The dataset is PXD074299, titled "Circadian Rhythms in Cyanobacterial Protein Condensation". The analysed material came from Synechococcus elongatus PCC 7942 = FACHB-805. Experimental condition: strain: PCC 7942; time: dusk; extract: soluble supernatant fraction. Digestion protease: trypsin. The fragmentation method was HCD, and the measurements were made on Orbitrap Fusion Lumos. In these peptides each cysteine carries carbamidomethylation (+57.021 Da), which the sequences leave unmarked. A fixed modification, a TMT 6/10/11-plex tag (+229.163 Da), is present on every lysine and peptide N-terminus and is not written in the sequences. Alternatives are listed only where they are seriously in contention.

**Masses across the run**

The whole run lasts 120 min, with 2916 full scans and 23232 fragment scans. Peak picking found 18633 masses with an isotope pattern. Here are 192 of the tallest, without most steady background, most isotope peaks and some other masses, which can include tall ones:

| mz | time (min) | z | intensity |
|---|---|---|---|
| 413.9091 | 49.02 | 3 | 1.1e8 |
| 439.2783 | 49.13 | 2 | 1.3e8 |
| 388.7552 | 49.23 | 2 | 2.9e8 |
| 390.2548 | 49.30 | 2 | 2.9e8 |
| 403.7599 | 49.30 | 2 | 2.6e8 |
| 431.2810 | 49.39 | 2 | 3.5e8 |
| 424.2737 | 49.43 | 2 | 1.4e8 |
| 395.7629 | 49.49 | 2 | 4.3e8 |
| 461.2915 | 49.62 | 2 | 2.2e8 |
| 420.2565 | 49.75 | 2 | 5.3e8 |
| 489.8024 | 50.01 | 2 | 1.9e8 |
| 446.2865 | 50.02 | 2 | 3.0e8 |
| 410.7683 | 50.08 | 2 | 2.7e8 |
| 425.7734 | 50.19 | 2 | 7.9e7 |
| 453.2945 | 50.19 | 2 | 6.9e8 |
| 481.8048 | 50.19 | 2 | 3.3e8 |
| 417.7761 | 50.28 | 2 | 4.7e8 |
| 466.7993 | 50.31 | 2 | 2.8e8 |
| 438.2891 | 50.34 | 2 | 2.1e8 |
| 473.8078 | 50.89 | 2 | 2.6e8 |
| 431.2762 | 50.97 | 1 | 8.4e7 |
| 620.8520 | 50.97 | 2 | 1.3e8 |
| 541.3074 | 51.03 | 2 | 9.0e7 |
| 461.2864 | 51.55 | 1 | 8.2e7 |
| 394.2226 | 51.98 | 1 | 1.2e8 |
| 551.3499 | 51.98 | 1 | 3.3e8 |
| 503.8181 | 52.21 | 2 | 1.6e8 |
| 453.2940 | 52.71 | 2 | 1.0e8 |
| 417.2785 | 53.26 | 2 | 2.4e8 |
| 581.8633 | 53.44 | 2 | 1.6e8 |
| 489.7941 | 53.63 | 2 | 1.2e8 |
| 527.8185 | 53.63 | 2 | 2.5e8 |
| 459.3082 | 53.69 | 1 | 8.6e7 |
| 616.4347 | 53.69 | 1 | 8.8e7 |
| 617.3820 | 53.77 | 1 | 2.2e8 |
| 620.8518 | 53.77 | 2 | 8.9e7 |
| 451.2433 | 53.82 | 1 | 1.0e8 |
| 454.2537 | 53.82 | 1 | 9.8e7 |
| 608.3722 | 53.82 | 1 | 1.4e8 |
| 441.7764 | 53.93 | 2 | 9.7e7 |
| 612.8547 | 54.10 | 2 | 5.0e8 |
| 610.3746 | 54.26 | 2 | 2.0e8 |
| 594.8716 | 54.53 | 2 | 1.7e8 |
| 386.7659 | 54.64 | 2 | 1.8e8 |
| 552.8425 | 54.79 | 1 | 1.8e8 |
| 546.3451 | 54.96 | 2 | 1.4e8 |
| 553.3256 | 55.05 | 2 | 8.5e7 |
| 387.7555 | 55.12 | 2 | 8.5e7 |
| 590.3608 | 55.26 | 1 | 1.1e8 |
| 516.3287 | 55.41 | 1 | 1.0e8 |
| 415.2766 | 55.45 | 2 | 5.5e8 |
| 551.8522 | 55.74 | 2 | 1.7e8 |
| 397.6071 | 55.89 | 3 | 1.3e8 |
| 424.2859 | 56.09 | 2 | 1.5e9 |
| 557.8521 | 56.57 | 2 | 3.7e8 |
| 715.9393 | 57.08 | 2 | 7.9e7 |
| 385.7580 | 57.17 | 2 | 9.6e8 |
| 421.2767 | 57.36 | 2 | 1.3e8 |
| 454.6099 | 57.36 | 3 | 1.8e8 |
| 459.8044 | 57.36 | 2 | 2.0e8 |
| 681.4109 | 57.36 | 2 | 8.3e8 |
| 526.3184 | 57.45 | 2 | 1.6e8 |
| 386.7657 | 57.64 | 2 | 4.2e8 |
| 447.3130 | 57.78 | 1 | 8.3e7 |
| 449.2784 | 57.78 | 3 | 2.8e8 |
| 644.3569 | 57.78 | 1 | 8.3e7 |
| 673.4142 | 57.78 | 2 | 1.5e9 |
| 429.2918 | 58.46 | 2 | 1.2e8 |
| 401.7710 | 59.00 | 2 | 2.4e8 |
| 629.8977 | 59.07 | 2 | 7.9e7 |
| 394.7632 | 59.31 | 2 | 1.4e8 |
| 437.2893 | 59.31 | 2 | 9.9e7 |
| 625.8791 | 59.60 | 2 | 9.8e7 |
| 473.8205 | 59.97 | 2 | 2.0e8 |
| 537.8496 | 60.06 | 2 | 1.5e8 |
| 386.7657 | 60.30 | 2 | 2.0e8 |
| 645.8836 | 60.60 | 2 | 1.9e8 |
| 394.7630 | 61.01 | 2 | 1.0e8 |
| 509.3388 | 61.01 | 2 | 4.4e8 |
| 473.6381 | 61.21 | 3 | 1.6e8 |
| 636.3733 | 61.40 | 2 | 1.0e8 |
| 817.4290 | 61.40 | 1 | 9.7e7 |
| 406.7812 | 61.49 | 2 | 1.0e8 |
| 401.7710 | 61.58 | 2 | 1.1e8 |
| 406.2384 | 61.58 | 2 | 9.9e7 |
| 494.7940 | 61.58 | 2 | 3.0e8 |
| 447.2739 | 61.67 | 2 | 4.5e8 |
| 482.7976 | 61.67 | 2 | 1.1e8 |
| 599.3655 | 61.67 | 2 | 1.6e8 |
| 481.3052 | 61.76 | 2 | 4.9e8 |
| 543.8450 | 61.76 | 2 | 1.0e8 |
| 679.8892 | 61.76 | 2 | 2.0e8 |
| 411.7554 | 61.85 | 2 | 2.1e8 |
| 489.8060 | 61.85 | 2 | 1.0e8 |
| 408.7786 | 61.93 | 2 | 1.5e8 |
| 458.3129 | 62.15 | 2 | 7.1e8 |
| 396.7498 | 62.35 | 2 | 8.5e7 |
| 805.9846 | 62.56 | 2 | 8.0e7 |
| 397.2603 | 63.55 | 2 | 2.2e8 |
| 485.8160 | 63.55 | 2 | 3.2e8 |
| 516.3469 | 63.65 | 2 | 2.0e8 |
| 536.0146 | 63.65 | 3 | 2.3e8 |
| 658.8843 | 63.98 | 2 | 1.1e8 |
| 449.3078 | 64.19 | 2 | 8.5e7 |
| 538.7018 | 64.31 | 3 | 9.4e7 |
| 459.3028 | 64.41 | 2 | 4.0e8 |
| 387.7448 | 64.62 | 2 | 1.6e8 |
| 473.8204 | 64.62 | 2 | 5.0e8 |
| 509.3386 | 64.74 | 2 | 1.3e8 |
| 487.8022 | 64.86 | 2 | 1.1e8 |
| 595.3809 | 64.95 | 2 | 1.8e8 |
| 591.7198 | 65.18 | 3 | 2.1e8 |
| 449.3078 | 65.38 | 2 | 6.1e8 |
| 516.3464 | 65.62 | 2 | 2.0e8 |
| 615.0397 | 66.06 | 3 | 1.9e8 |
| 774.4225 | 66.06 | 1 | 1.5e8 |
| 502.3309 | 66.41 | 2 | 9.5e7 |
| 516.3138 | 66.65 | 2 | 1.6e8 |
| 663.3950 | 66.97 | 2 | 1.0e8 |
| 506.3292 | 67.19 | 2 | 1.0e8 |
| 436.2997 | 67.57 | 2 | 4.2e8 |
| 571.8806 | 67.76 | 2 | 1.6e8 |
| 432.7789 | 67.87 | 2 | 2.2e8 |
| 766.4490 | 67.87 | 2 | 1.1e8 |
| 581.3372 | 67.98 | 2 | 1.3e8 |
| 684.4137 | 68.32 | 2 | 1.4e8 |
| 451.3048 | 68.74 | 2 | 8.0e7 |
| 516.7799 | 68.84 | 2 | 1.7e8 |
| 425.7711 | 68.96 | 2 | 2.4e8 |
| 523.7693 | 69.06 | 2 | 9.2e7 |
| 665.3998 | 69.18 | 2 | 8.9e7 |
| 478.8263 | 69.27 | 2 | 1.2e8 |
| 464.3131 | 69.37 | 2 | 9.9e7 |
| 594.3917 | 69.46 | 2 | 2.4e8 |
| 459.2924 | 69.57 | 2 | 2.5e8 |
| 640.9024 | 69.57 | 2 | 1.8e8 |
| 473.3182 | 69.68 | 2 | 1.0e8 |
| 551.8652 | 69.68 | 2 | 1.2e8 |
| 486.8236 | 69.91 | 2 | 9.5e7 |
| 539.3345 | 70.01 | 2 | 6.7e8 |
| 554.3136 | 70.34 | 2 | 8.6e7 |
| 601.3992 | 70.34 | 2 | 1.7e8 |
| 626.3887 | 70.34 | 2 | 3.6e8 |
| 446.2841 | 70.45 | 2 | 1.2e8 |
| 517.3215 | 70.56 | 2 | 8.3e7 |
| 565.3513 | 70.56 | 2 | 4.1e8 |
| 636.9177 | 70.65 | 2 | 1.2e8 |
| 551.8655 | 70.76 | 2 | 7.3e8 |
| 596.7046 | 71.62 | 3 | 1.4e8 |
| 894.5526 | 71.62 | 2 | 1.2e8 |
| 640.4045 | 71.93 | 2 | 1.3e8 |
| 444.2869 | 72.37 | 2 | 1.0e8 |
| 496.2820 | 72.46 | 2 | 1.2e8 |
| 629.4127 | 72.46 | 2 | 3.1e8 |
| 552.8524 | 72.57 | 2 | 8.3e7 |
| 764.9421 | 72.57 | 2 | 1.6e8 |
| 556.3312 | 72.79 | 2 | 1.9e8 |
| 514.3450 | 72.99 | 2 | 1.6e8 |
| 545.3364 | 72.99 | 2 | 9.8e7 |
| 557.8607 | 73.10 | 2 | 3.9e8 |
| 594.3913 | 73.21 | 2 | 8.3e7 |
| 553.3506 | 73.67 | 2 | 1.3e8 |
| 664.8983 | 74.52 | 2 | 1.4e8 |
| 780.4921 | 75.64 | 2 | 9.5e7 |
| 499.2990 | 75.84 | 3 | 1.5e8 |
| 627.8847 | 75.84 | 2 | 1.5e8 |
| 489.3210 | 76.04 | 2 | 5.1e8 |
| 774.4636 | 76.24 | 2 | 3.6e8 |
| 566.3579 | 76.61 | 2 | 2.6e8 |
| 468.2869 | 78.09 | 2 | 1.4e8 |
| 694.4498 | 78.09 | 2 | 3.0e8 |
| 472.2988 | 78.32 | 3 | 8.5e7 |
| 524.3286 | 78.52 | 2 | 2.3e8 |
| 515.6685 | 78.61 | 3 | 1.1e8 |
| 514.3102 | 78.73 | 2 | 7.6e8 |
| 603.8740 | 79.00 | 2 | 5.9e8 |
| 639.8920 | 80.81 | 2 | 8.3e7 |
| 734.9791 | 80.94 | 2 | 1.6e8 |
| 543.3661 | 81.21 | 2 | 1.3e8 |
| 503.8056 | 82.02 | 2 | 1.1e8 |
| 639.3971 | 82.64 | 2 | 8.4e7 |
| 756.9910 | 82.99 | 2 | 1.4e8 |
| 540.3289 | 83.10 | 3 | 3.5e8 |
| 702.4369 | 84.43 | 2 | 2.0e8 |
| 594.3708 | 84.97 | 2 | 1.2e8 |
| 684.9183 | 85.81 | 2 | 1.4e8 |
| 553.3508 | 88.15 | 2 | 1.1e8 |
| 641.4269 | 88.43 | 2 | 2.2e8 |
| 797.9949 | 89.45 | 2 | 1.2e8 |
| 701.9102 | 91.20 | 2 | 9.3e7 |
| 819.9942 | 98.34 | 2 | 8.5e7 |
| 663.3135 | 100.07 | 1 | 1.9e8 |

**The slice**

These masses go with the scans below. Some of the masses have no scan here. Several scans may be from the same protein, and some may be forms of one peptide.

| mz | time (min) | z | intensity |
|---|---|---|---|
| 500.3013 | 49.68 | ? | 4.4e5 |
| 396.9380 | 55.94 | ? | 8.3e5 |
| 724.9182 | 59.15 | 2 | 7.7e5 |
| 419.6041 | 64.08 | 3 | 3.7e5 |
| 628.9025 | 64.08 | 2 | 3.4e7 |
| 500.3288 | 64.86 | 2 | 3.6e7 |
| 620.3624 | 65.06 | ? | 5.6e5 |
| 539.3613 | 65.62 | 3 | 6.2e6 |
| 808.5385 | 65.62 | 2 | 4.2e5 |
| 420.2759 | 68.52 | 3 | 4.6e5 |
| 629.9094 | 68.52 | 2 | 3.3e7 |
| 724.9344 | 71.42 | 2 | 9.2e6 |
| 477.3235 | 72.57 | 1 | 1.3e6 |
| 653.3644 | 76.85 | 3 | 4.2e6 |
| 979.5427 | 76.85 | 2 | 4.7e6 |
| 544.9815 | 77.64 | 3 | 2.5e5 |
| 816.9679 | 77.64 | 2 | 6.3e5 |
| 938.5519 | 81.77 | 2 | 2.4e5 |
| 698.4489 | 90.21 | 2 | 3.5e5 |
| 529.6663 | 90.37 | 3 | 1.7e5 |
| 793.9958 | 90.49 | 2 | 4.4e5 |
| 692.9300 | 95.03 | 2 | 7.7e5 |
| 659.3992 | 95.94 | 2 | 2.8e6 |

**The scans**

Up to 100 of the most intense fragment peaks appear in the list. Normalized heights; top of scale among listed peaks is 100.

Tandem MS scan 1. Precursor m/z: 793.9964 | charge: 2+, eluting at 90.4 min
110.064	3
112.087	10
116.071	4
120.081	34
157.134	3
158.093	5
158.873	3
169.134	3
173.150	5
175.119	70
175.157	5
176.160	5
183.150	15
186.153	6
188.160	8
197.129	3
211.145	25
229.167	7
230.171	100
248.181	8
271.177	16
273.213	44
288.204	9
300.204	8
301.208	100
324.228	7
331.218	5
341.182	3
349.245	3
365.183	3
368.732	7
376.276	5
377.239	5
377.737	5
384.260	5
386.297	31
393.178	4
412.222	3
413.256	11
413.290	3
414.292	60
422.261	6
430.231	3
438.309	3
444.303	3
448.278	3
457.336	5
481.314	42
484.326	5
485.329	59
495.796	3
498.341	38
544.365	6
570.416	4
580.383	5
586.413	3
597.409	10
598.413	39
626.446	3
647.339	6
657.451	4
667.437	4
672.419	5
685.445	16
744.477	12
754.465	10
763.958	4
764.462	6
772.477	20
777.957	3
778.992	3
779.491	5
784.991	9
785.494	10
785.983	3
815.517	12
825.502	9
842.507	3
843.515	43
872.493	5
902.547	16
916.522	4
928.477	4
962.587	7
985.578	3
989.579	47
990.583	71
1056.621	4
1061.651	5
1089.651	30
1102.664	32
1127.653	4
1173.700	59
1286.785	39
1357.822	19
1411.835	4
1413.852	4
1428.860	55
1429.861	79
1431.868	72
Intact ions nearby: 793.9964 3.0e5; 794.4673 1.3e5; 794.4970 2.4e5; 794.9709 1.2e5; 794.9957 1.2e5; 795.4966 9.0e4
Top candidate: AIALSSAFVPLIR
Estimated confidence: 99%
From: ATPase (Synpcc7942_2109, Q31LD0)
What each peak is: 112.087 immonium R-NH3, 120.081 immonium F, 158.093 y1-NH3, 169.134 internal VP-CO, 175.119 y1, 183.150 internal PL-CO, 197.129 internal VP, 211.145 internal PL, 230.171 cleaved tag, 271.177 y2-NH3, 273.213 a1, 288.204 y2, 301.208 b1, 324.228 internal PLI, 384.260 y3-NH3, 386.297 a2, 393.178 internal SSAF, 414.292 b2, 457.336 a3, 481.314 y4-NH3, 485.329 b3, 498.341 y4, 570.416 a4, 597.409 y5, 598.413 b4, 657.451 a5, 667.437 b5-H2O, 685.445 b5, 744.477 y6, 754.465 b6-H2O, 772.477 b6, 784.991 parent-H2O²⁺, 785.494 parent-H2O²⁺ 13C, 785.983 parent-H2O²⁺ 13C2, 815.517 y7, 825.502 b7-H2O, 843.515 b7, 902.547 y8, 962.587 a8, 989.579 y9, 990.583 b8, 1061.651 a9, 1089.651 b9, 1102.664 y10, 1173.700 y11, 1286.785 y12

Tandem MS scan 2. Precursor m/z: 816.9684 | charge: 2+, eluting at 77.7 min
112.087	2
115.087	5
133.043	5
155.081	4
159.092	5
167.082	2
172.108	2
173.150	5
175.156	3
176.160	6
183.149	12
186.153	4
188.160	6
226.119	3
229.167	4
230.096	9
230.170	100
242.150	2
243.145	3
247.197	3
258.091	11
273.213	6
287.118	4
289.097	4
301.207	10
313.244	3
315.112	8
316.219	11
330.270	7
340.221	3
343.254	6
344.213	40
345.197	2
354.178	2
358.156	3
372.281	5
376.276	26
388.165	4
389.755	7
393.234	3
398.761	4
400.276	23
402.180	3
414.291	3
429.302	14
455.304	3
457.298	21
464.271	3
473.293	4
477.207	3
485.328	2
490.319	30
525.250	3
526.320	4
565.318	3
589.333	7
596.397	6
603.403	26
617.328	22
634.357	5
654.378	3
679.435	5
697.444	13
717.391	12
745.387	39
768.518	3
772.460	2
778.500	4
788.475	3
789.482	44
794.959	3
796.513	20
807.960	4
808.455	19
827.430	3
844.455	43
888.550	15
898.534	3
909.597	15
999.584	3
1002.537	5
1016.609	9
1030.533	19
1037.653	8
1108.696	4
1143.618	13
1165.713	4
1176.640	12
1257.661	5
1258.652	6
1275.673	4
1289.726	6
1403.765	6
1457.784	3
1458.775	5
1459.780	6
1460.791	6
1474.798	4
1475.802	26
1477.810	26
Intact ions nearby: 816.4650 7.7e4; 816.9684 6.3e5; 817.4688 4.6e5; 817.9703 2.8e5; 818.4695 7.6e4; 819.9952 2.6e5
Top candidate: NLCQVWLNK
Estimated confidence: 99%
From: beta-fructofuranosidase (Synpcc7942_0397, Q31R90)
What each peak is: 133.043 immonium C(cam), 159.092 immonium W, 230.170 cleaved tag, 289.097 internal CQ, 316.219 a1, 344.213 b1, 376.276 y1, 388.165 internal CQV, 402.180 internal LCQ, 429.302 a2, 457.298 b2, 473.293 y2-NH3, 490.319 y2, 589.333 a3, 603.403 y3, 617.328 b3, 717.391 a4, 745.387 b4, 772.460 y4-NH3, 789.482 y4, 807.960 parent-H2O²⁺, 808.455 parent-NH3²⁺, 827.430 b5-NH3, 844.455 b5, 888.550 y5, 999.584 y6-NH3, 1002.537 a6, 1016.609 y6, 1030.533 b6, 1143.618 b7, 1176.640 y7, 1257.661 b8, 1258.652 b8 13C, 1289.726 y8

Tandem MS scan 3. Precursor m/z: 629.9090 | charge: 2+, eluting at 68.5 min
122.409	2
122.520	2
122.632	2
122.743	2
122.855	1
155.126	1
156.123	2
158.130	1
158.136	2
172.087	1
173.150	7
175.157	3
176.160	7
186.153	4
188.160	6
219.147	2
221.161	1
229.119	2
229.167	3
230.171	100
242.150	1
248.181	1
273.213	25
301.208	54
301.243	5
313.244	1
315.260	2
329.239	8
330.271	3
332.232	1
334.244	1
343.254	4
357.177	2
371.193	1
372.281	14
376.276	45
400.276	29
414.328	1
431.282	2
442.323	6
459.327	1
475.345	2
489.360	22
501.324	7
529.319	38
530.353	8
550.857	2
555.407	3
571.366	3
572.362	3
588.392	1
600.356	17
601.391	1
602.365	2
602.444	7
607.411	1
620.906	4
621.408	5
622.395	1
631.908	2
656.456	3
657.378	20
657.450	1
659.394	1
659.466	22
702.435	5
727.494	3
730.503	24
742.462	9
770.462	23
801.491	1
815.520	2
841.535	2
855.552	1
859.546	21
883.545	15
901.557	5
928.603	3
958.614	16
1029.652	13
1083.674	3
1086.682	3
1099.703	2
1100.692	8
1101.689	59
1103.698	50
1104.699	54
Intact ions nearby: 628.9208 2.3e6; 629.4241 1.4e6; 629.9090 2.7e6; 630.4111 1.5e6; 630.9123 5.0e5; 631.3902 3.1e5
Top candidate: AVEAGLLK
Estimated confidence: 99%
From: glutamate synthase (ferredoxin) (Synpcc7942_0890, Q31PU9)
What each peak is: 229.119 internal VE, 230.171 cleaved tag, 242.150 internal AGL, 273.213 a1, 301.208 b1, 357.177 internal VEAG, 371.193 internal EAGL, 372.281 a2, 376.276 y1, 400.276 b2, 489.360 y2, 501.324 a3, 529.319 b3, 572.362 a4, 600.356 b4, 602.444 y3, 620.906 parent-H2O²⁺, 621.408 parent-H2O²⁺ 13C, 657.378 b5, 659.466 y4, 730.503 y5, 742.462 a6, 770.462 b6, 841.535 y6-H2O, 855.552 a7, 859.546 y6, 883.545 b7, 958.614 y7
Likely also present: VLITAPGK (2+), giving 442.323 b2, 530.353 y3, 555.407 b3, 601.391 y4, 656.456 b4, 702.435 y5, 727.494 b5, 815.520 y6, 928.603 y7

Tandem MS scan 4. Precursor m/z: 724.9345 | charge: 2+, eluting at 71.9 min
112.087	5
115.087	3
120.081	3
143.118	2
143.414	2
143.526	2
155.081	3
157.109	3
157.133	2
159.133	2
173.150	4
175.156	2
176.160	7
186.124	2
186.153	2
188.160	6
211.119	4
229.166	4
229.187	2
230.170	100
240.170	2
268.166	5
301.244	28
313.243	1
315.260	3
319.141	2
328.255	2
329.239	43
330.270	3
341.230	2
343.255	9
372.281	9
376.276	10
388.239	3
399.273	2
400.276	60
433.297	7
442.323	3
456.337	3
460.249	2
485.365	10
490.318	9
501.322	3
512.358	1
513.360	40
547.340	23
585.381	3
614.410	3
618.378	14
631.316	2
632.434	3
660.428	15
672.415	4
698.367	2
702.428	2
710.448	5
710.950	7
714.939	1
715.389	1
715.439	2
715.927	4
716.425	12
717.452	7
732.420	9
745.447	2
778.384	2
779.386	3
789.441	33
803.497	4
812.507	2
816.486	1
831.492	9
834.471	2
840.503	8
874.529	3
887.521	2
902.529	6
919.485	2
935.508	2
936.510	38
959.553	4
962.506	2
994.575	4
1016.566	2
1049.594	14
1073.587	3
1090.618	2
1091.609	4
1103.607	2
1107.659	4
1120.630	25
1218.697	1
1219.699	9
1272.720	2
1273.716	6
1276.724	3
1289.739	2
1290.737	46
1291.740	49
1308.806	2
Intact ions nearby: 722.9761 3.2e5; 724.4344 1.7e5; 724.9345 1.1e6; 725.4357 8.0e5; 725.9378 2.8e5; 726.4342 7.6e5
Top candidate: VAIFGNAGGGK
Estimated confidence: 99%
From: Adenylate kinase (Synpcc7942_1634, Q31MQ5)
What each peak is: 120.081 immonium F, 230.170 cleaved tag, 301.244 a1, 319.141 internal FGN, 329.239 b1, 372.281 a2, 376.276 y1, 400.276 b2, 433.297 y2, 460.249 y8-NH3²⁺, 485.365 a3, 490.318 y3, 513.360 b3, 547.340 y4, 618.378 y5, 632.434 a4, 660.428 b4, 715.389 y6-NH3, 715.927 parent-H2O²⁺, 716.425 parent-NH3²⁺, 717.452 b5, 732.420 y6, 789.441 y7, 803.497 a6, 831.492 b6, 874.529 a7, 902.529 b7, 919.485 y8-NH3, 936.510 y8, 959.553 b8, 1016.566 b9, 1049.594 y9, 1073.587 b10, 1103.607 y10-NH3, 1120.630 y10

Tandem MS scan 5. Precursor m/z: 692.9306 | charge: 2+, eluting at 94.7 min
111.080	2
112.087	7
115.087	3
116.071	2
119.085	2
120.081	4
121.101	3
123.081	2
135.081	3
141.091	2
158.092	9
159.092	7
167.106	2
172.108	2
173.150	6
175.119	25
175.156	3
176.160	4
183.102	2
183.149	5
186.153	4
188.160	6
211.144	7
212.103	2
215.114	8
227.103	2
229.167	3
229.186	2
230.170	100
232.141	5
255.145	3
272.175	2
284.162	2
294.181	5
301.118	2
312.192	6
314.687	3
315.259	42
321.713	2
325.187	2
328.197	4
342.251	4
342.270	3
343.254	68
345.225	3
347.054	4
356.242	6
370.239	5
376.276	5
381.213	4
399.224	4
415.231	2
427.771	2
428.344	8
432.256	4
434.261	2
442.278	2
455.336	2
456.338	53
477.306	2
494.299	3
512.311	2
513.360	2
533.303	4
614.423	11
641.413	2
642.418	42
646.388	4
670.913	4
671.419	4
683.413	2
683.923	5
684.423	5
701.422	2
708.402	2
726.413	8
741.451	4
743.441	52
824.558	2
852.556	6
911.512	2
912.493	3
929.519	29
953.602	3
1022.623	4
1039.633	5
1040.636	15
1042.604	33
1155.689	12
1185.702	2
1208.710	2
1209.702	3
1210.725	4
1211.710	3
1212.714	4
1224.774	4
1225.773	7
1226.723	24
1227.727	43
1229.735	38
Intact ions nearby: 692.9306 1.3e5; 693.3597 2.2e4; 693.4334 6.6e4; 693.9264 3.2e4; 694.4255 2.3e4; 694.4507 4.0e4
Top candidate: LLWPLTSLGR
Estimated confidence: 99%
From: ATPase (Synpcc7942_2109, Q31LD0)
What each peak is: 112.087 immonium R-NH3, 158.092 y1-NH3, 159.092 immonium W, 175.119 y1, 183.149 internal PL-CO, 211.144 internal PL, 215.114 y2-NH3, 230.170 cleaved tag, 232.141 y2, 294.181 internal PLT-H2O, 312.192 internal PLT, 315.259 a1, 328.197 y3-NH3, 343.254 b1, 345.225 y3, 399.224 internal PLTS, 415.231 y4-NH3, 428.344 a2, 432.256 y4, 456.338 b2, 512.311 internal PLTSL, 533.303 y5, 614.423 a3, 642.418 b3, 646.388 y6, 683.923 parent-H2O²⁺, 684.423 parent-NH3²⁺, 726.413 y7-NH3, 743.441 y7, 824.558 a5, 852.556 b5, 911.512 y8-H2O, 912.493 y8-NH3, 929.519 y8, 953.602 b6, 1022.623 b7-H2O, 1040.636 b7, 1042.604 y9

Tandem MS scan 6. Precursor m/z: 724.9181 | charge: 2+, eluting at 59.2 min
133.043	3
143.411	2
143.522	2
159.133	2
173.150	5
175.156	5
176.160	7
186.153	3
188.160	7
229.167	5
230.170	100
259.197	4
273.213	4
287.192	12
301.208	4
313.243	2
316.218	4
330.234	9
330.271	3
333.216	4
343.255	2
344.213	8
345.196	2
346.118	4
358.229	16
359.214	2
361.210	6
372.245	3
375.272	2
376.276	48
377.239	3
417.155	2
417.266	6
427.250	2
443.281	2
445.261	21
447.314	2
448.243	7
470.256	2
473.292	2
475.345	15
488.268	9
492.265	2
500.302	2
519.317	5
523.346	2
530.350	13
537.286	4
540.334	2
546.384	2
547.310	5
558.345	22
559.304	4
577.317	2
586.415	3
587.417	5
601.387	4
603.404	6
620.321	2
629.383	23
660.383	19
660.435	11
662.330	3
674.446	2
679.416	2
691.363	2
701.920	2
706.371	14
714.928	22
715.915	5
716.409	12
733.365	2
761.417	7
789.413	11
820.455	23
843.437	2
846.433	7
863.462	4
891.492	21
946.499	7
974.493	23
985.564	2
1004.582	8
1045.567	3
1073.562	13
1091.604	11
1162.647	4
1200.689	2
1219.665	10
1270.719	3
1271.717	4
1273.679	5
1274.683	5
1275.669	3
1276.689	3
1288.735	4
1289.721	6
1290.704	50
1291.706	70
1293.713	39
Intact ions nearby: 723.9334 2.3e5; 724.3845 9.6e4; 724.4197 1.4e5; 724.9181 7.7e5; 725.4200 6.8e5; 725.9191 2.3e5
Top candidate: GASLACGQVK
Estimated confidence: 99%
From: Rieske domain-containing protein (Synpcc7942_2036, Q31LK3)
What each peak is: 133.043 immonium C(cam), 230.170 cleaved tag, 259.197 a1, 287.192 b1, 330.234 a2, 346.118 internal CGQ, 358.229 b2, 376.276 y1, 417.155 internal ACGQ, 417.266 a3, 427.250 b3-H2O, 445.261 b3, 475.345 y2, 530.350 a4, 540.334 b4-H2O, 558.345 b4, 601.387 a5, 603.404 y3, 629.383 b5, 715.915 parent-H2O²⁺, 716.409 parent-NH3²⁺, 761.417 a6, 789.413 b6, 820.455 y5, 846.433 b7, 891.492 y6, 946.499 a8, 974.493 b8, 1004.582 y7, 1045.567 a9, 1073.562 b9, 1091.604 y8, 1162.647 y9

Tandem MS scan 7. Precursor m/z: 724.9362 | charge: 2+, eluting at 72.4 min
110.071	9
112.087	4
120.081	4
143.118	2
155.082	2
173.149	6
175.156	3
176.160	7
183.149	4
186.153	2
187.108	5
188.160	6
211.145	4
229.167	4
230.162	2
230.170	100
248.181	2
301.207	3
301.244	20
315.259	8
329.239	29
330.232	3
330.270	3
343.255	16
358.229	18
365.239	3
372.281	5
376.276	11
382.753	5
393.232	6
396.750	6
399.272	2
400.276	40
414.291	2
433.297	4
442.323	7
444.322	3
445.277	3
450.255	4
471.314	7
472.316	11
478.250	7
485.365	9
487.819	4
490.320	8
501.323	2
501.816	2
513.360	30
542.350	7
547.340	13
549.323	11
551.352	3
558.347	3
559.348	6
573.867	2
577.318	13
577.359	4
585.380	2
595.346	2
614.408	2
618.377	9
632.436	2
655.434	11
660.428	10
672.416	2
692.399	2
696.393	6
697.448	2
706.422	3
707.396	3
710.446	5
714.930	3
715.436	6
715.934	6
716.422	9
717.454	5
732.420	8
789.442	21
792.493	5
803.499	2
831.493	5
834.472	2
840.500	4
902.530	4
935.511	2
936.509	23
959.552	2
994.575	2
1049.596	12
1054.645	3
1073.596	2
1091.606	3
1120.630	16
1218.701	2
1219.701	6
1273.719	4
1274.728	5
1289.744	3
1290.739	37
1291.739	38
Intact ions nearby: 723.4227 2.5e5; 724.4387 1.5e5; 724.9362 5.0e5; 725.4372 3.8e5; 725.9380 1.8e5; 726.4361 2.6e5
Same precursor as scan 4 and at about the same time. Recurring here: that scan's y3, y4, y5, y6, y7, y8, y9 and y10.
Top candidate: VAIFGNAGGGK
Estimated confidence: 99%
From: Adenylate kinase (Synpcc7942_1634, Q31MQ5)
What each peak is: 120.081 immonium F, 230.170 cleaved tag, 301.244 a1, 329.239 b1, 372.281 a2, 376.276 y1, 400.276 b2, 433.297 y2, 485.365 a3, 490.320 y3, 513.360 b3, 547.340 y4, 618.377 y5, 632.436 a4, 660.428 b4, 715.934 parent-H2O²⁺, 716.422 parent-NH3²⁺, 717.454 b5, 732.420 y6, 789.442 y7, 803.499 a6, 831.493 b6, 902.530 b7, 936.509 y8, 959.552 b8, 1049.596 y9, 1073.596 b10, 1120.630 y10

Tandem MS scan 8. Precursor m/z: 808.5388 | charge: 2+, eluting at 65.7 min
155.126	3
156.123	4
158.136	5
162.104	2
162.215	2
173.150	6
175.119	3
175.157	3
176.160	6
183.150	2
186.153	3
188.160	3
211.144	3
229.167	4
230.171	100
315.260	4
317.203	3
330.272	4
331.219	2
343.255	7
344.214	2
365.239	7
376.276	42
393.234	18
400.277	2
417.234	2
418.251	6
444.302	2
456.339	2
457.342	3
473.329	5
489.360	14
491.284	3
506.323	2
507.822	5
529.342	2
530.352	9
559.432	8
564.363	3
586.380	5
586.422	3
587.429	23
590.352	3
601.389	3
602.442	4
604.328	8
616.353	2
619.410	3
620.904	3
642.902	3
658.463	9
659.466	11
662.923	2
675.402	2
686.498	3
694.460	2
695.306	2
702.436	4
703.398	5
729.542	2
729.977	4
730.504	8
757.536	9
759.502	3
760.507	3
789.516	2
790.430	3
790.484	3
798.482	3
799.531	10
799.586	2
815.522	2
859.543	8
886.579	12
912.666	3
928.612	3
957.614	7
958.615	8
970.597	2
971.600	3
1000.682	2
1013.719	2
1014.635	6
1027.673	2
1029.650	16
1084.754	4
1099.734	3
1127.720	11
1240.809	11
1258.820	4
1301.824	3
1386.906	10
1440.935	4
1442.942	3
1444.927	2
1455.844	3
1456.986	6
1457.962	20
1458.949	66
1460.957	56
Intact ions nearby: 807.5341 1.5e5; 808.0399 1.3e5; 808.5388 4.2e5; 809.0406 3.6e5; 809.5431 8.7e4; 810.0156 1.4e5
Relative to scan 3, the neutral mass is about 357.26 Da heavier. Shared peaks include that scan's y1, y2, y3, y4, y5, y6 and y7. Shifted by that mass: that scan's b1 to 658.463 (b2 here), b2 to 757.536 (b3 here), b3 to 886.579 (b4 here), b4 to 957.614 (b5 here), b5 to 1014.635 (b6 here).
Top candidate: KAVEAGLLK
Estimated confidence: 99%
From: glutamate synthase (ferredoxin) (Synpcc7942_0890, Q31PU9)
What each peak is: 230.171 cleaved tag, 376.276 y1, 489.360 y2, 506.323 y8-H2O²⁺, 507.822 b6²⁺, 559.432 a1, 564.363 b7²⁺, 587.429 b1, 602.442 y3, 620.904 b8²⁺, 658.463 b2, 659.466 y4, 729.542 a3, 730.504 y5, 757.536 b3, 799.531 parent-H2O²⁺, 859.543 y6, 886.579 b4, 957.614 b5, 958.615 y7, 1014.635 b6, 1029.650 y8, 1099.734 a7, 1127.720 b7, 1240.809 b8

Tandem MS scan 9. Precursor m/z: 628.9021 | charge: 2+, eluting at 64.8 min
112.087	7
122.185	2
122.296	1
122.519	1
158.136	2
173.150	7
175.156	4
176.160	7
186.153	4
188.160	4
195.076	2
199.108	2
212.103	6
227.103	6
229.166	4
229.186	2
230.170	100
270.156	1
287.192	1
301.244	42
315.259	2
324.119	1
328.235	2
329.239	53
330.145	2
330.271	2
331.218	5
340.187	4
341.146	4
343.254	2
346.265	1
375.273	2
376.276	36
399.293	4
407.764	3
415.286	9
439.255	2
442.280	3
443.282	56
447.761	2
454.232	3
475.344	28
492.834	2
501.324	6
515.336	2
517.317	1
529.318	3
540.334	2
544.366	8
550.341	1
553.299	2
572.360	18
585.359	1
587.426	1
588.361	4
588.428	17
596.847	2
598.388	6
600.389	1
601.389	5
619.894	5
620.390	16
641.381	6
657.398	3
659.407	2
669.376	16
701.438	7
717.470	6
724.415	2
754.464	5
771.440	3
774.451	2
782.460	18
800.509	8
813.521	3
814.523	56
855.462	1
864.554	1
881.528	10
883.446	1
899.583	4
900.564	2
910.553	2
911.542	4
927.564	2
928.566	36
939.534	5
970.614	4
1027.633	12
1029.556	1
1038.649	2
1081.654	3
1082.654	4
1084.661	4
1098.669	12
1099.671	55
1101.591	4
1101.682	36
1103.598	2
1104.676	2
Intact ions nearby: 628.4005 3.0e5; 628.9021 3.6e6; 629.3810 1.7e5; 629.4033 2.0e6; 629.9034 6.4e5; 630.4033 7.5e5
Top candidate: VNPEIVK
Estimated confidence: 99%
From: glutamate synthase (ferredoxin) (Synpcc7942_0890, Q31PU9)
What each peak is: 199.108 internal PE-CO, 212.103 internal NP, 227.103 internal PE, 230.170 cleaved tag, 301.244 a1, 329.239 b1, 340.187 internal PEI, 341.146 internal NPE, 376.276 y1, 407.764 y5²⁺, 415.286 a2, 439.255 internal PEIV, 443.282 b2, 454.232 internal NPEI, 475.344 y2, 540.334 b3, 588.428 y3, 619.894 parent-H2O²⁺, 620.390 parent-NH3²⁺, 641.381 a4, 669.376 b4, 717.470 y4, 754.464 a5, 782.460 b5, 814.523 y5, 881.528 b6, 910.553 y6-H2O, 911.542 y6-NH3, 928.566 y6

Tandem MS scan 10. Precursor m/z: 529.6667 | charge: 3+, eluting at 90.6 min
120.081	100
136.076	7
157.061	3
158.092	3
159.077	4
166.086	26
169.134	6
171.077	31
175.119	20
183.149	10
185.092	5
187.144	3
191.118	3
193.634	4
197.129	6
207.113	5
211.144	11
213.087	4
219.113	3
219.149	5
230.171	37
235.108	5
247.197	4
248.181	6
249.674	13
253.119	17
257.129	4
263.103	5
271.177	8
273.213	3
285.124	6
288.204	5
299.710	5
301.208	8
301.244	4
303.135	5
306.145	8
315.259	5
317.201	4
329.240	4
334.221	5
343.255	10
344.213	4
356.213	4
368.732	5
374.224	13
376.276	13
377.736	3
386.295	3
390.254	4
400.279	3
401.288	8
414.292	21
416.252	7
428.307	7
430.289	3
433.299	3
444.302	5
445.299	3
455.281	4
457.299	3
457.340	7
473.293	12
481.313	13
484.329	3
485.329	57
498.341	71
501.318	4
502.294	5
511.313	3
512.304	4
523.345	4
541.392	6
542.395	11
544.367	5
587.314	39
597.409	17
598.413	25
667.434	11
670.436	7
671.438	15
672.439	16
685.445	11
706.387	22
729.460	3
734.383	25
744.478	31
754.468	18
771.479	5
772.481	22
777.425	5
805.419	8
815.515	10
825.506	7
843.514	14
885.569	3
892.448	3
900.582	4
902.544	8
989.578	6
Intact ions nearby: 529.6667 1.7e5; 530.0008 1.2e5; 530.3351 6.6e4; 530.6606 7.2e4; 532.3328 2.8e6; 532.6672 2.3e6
The same neutral mass as scan 1, at another charge and at about the same time. Recurring here: scan 1's y1, y2, y4, y5, y6, y7, y8 and y9.
Top candidate: AIALSSAFVPLIR
Estimated confidence: 99%
From: ATPase (Synpcc7942_2109, Q31LD0)
What each peak is: 120.081 immonium F, 158.092 y1-NH3, 159.077 internal SA, 169.134 internal VP-CO, 175.119 y1, 183.149 internal PL-CO, 191.118 internal AF-CO, 197.129 internal VP, 211.144 internal PL, 219.113 internal AF, 230.171 cleaved tag, 249.674 y4²⁺, 271.177 y2-NH3, 273.213 a1, 288.204 y2, 301.208 b1, 306.145 internal SAF, 386.295 a2, 401.288 y3, 414.292 b2, 481.313 y4-NH3, 485.329 b3, 498.341 y4, 597.409 y5, 598.413 b4, 667.434 b5-H2O, 685.445 b5, 744.478 y6, 754.468 b6-H2O, 772.481 b6, 815.515 y7, 825.506 b7-H2O, 843.514 b7, 902.544 y8, 989.578 y9

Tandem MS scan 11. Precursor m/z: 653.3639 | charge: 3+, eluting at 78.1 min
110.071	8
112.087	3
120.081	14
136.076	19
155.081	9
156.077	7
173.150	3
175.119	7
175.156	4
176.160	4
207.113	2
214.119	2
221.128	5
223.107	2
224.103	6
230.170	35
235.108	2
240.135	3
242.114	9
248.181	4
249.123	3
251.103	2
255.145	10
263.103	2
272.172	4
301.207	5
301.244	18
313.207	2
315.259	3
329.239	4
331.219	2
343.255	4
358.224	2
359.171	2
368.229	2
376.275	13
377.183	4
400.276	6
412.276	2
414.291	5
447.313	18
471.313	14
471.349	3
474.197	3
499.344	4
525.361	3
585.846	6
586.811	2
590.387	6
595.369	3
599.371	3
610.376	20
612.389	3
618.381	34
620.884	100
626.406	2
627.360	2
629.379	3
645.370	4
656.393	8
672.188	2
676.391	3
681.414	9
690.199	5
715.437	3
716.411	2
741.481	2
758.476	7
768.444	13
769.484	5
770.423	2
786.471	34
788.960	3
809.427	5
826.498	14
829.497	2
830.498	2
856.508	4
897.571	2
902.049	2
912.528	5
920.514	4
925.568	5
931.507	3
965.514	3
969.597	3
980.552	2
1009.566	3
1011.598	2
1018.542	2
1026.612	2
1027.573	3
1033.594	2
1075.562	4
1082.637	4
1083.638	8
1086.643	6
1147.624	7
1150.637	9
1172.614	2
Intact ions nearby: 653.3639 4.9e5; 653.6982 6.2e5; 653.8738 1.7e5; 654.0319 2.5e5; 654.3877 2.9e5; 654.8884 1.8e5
Top candidate: ALGFPAPGSYSAYAK
Estimated confidence: 99%
From: DNA-binding ferritin-like protein (Oxidative damage protectant)-like (Synpcc7942_0109, Q31S28)
What each peak is: 120.081 immonium F, 136.076 immonium Y, 224.103 internal PGS-H2O, 230.170 cleaved tag, 242.114 internal PGS, 301.207 b1, 376.275 y1, 414.291 b2, 447.313 y2, 471.313 b3, 586.811 y9²⁺, 590.387 a4, 610.376 y3, 618.381 b4, 681.414 y4, 715.437 b5, 758.476 a6, 768.444 y5, 786.471 b6, 931.507 y6, 1009.566 b9-H2O, 1018.542 y7, 1027.573 b9, 1075.562 y8, 1172.614 y9

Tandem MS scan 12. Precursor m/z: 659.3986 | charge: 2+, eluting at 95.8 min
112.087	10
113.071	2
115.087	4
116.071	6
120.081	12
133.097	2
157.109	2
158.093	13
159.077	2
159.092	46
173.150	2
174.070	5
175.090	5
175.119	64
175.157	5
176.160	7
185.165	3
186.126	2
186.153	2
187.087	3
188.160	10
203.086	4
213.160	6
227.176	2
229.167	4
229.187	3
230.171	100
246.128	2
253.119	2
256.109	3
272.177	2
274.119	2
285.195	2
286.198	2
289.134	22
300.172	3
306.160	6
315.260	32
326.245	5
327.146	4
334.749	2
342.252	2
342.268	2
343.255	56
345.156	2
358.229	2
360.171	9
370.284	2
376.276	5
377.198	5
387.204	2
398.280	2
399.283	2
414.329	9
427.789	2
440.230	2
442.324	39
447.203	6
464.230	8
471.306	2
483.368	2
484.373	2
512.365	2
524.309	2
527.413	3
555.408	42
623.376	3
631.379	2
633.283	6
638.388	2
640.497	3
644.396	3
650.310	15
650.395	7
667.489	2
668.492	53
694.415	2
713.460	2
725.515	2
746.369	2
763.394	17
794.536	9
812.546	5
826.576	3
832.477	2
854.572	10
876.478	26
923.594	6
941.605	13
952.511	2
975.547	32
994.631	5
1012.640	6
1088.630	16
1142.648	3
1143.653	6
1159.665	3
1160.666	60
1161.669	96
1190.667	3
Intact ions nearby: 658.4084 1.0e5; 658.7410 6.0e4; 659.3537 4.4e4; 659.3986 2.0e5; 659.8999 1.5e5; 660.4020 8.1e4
Top candidate: LVLLWSAMR
Estimated confidence: 99%
From: Deoxyribodipyrimidine photolyase-related protein (Synpcc7942_1171, Q31P18)
What each peak is: 112.087 immonium R-NH3, 157.109 y1-H2O, 158.093 y1-NH3, 159.077 internal SA, 159.092 immonium W, 175.090 internal AM-CO, 175.119 y1, 185.165 internal VL-CO, 203.086 internal AM, 213.160 internal VL, 227.176 internal LL, 230.171 cleaved tag, 246.128 internal WS-CO, 256.109 internal WS-H2O, 272.177 internal LW-CO, 274.119 internal WS, 289.134 y2-NH3, 300.172 internal LW, 306.160 y2, 315.260 a1, 326.245 internal VLL, 327.146 internal WSA-H2O, 343.255 b1, 345.156 internal WSA, 360.171 y3-NH3, 377.198 y3, 387.204 internal LWS, 414.329 a2, 442.324 b2, 447.203 y4-NH3, 464.230 y4, 527.413 a3, 555.408 b3, 633.283 y5-NH3, 640.497 a4, 650.310 y5, 650.395 parent-H2O²⁺, 668.492 b4, 746.369 y6-NH3, 763.394 y6, 826.576 a5, 854.572 b5, 876.478 y7, 923.594 b6-H2O, 941.605 b6, 975.547 y8, 994.631 b7-H2O, 1012.640 b7

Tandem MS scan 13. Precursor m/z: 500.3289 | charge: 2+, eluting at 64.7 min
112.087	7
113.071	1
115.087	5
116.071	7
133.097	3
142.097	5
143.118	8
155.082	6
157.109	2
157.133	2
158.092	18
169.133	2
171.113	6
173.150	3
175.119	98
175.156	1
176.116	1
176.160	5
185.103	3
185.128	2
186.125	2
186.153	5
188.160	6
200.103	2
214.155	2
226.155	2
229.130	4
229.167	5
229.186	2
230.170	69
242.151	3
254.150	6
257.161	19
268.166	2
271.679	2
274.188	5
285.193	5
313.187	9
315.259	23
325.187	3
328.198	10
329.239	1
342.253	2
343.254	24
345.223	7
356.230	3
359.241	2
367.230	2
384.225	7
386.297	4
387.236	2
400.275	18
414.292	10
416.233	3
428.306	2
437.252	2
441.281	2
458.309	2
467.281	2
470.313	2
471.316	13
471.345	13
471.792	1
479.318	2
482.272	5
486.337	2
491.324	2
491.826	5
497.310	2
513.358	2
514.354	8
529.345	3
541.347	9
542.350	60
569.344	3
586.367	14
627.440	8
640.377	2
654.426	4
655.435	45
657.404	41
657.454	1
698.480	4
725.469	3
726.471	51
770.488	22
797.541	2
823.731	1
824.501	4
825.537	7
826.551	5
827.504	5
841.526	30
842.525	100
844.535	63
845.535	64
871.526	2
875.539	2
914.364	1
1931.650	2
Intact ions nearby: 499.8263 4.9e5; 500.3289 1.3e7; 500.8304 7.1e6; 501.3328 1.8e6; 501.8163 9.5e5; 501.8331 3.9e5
Top candidate: LAGAIAVR
Estimated confidence: 99%
From: Bile acid beta-glucosidase (Synpcc7942_0854, Q31PY5)
What each peak is: 112.087 immonium R-NH3, 143.118 internal AV-CO, 157.109 y1-H2O, 157.133 internal AI-CO, 158.092 y1-NH3, 171.113 internal AV, 175.119 y1, 185.128 internal AI, 200.103 internal AGA, 230.170 cleaved tag, 242.151 internal GAI, 257.161 y2-NH3, 274.188 y2, 313.187 internal AGAI, 315.259 a1, 328.198 y3-NH3, 343.254 b1, 345.223 y3, 386.297 a2, 414.292 b2, 441.281 y4-NH3, 458.309 y4, 471.316 b3, 491.324 parent-H2O²⁺, 514.354 a4, 529.345 y5, 542.350 b4, 569.344 y6-NH3, 586.367 y6, 627.440 a5, 640.377 y7-NH3, 655.435 b5, 657.404 y7, 698.480 a6, 726.471 b6, 797.541 a7, 825.537 b7, 826.551 b7 13C

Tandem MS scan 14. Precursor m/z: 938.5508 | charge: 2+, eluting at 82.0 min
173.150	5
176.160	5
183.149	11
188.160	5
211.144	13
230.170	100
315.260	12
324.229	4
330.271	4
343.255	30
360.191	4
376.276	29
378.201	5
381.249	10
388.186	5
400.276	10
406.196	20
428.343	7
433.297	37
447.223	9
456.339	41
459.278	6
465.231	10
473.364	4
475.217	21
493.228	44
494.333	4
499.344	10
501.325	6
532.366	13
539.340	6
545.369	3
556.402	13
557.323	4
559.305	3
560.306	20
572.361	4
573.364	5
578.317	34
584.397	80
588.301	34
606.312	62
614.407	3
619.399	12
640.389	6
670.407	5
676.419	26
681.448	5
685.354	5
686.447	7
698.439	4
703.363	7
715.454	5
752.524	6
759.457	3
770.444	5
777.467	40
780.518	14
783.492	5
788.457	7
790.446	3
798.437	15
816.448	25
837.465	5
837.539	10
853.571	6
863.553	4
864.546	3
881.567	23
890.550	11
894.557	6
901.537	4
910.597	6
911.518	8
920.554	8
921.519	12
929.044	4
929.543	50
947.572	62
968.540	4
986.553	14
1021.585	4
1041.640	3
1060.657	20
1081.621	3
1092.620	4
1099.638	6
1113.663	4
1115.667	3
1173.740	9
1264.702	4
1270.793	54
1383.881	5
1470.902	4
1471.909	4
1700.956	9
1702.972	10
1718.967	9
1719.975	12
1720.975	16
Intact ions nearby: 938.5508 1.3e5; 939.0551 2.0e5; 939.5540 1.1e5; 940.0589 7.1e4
Top candidate: not identified

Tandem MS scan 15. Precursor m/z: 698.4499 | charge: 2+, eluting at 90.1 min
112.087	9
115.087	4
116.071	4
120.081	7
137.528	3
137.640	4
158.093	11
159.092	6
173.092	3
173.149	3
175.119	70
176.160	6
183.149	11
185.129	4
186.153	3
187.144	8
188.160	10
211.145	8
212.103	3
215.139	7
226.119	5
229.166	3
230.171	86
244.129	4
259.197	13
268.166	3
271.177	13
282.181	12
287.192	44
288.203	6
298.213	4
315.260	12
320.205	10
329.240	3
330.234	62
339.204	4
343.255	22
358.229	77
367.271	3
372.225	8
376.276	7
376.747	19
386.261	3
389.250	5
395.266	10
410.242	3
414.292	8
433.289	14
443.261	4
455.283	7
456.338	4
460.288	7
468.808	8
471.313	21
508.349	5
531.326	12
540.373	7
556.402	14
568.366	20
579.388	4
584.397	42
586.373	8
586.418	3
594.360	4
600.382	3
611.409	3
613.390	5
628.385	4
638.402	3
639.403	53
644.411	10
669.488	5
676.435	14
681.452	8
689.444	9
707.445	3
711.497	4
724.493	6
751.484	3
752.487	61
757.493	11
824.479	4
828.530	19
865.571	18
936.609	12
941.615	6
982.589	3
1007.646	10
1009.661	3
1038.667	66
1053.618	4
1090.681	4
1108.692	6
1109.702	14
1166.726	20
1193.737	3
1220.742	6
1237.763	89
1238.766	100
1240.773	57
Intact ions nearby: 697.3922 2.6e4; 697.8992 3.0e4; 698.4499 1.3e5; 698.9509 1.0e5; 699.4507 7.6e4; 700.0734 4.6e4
Top candidate: GAPIALIAATLR
Estimated confidence: 99%
From: Tyr recombinase domain-containing protein (Synpcc7942_1797, Q31M92)
What each peak is: 112.087 immonium R-NH3, 158.093 y1-NH3, 173.092 internal AT, 175.119 y1, 183.149 internal PI-CO, 185.129 internal IA, 187.144 internal TL-CO, 211.145 internal PI, 215.139 internal TL, 226.119 internal AAT-H2O, 230.171 cleaved tag, 244.129 internal AAT, 259.197 a1, 271.177 y2-NH3, 282.181 internal API, 287.192 b1, 288.203 y2, 298.213 internal IAL, 330.234 a2, 358.229 b2, 372.225 y3-NH3, 389.250 y3, 395.266 internal PIAL, 443.261 y4-NH3, 455.283 b3, 460.288 y4, 471.313 y9²⁺, 508.349 internal PIALI, 531.326 y5, 540.373 a4, 568.366 b4, 579.388 internal PIALIA, 611.409 a5, 639.403 b5, 644.411 y6, 689.444 parent-H2O²⁺, 724.493 a6, 752.487 b6, 757.493 y7, 828.530 y8, 865.571 b7, 936.609 b8, 941.615 y9, 1007.646 b9, 1038.667 y10, 1090.681 b10-H2O, 1108.692 b10, 1109.702 y11

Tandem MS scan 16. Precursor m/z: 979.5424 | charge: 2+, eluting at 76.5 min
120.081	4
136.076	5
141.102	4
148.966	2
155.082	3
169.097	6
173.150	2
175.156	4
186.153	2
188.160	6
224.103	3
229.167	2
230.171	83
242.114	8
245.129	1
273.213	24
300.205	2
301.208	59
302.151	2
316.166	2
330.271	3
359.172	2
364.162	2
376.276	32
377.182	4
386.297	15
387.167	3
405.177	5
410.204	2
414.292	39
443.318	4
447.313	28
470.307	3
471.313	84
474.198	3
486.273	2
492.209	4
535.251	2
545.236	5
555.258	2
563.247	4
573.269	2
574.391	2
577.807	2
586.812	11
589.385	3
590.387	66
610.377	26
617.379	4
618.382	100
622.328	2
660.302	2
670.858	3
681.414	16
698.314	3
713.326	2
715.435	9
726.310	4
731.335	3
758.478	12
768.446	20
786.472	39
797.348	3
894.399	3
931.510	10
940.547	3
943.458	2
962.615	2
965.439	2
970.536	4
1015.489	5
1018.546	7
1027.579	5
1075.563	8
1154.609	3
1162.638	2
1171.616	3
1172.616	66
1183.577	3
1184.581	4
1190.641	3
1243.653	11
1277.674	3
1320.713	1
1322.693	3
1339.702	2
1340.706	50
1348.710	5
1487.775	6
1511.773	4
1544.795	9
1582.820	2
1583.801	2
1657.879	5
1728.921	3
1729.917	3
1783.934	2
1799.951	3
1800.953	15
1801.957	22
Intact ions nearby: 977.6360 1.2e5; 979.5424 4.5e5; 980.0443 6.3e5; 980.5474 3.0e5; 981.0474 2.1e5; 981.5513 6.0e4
Same neutral mass as scan 11, in a different charge state, but 2 min earlier. Shared peaks include scan 11's y3, y4, y5, y6, y7, y8, y9 and y9²⁺.
Top candidate: ALGFPAPGSYSAYAK
Estimated confidence: 99%
From: DNA-binding ferritin-like protein (Oxidative damage protectant)-like (Synpcc7942_0109, Q31S28)
What each peak is: 120.081 immonium F, 136.076 immonium Y, 141.102 internal PA-CO, 155.082 internal PG, 169.097 internal PA, 224.103 internal PGS-H2O, 230.171 cleaved tag, 242.114 internal PGS, 245.129 internal FP, 273.213 a1, 301.208 b1, 302.151 internal GFP, 316.166 internal FPA, 376.276 y1, 386.297 a2, 405.177 internal PGSY, 410.204 internal PAPGS, 414.292 b2, 443.318 a3, 447.313 y2, 471.313 b3, 492.209 internal PGSYS, 563.247 internal PGSYSA, 573.269 internal PAPGSY, 577.807 y9-H2O²⁺, 586.812 y9²⁺, 590.387 a4, 610.377 y3, 618.382 b4, 622.328 y10²⁺, 670.858 y11²⁺, 681.414 y4, 715.435 b5, 758.478 a6, 768.446 y5, 786.472 b6, 931.510 y6, 940.547 b8, 970.536 parent-H2O²⁺, 1018.546 y7, 1027.579 b9, 1075.563 y8, 1154.609 y9-H2O, 1162.638 a10, 1172.616 y9, 1190.641 b10, 1243.653 y10, 1277.674 b11, 1320.713 a12, 1322.693 y11-H2O, 1340.706 y11, 1348.710 b12, 1487.775 y12, 1511.773 b13, 1544.795 y13, 1582.820 b14, 1583.801 b14 13C, 1657.879 y14

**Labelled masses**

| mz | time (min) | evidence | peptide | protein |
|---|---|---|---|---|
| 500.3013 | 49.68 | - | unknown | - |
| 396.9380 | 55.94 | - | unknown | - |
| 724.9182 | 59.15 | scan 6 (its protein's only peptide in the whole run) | GASLACGQVK | Rieske domain-containing protein (Q31LK3) (rests on one peptide) |
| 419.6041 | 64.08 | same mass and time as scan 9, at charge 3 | VNPEIVK | glutamate synthase (ferredoxin) (Q31PU9) |
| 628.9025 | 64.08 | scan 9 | VNPEIVK | glutamate synthase (ferredoxin) (Q31PU9) |
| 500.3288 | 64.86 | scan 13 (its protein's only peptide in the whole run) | LAGAIAVR | Bile acid beta-glucosidase (Q31PY5) (rests on one peptide) |
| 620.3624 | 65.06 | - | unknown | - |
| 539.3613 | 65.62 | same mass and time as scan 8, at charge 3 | KAVEAGLLK | glutamate synthase (ferredoxin) (Q31PU9) |
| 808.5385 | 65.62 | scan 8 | KAVEAGLLK | glutamate synthase (ferredoxin) (Q31PU9) |
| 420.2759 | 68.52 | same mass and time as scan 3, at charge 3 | AVEAGLLK | glutamate synthase (ferredoxin) (Q31PU9) |
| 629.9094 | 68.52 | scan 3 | AVEAGLLK | glutamate synthase (ferredoxin) (Q31PU9) |
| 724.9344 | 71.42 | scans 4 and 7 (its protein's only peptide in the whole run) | VAIFGNAGGGK | Adenylate kinase (Q31MQ5) (rests on one peptide) |
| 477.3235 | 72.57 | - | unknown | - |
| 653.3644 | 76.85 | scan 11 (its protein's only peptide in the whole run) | ALGFPAPGSYSAYAK | DNA-binding ferritin-like protein (Oxidative damage protectant)-like (Q31S28) (rests on one peptide) |
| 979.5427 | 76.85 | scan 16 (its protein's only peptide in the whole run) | ALGFPAPGSYSAYAK | DNA-binding ferritin-like protein (Oxidative damage protectant)-like (Q31S28) (rests on one peptide) |
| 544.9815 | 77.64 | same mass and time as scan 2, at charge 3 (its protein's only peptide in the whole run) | NLCQVWLNK | beta-fructofuranosidase (Q31R90) (rests on one peptide) |
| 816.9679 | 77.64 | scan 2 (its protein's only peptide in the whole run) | NLCQVWLNK | beta-fructofuranosidase (Q31R90) (rests on one peptide) |
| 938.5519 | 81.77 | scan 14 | unknown | - |
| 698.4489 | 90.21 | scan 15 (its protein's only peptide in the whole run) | GAPIALIAATLR | Tyr recombinase domain-containing protein (Q31M92) (rests on one peptide) |
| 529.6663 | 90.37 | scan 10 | AIALSSAFVPLIR | ATPase (Q31LD0) |
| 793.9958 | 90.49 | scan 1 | AIALSSAFVPLIR | ATPase (Q31LD0) |
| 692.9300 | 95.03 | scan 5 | LLWPLTSLGR | ATPase (Q31LD0) |
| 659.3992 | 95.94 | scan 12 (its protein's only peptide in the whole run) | LVLLWSAMR | Deoxyribodipyrimidine photolyase-related protein (Q31P18) (rests on one peptide) |

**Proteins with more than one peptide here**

- Scans 1, 5 and 10: 2 peptides of ATPase (Synpcc7942_2109, Q31LD0). These scans cover residues 247-259 and 297-306 of its 591 residues.
- Scans 3, 8 and 9: 3 peptides of glutamate synthase (ferredoxin) (Synpcc7942_0890, Q31PU9). These scans cover residues 732-740 and 1461-1467 of its 1536 residues.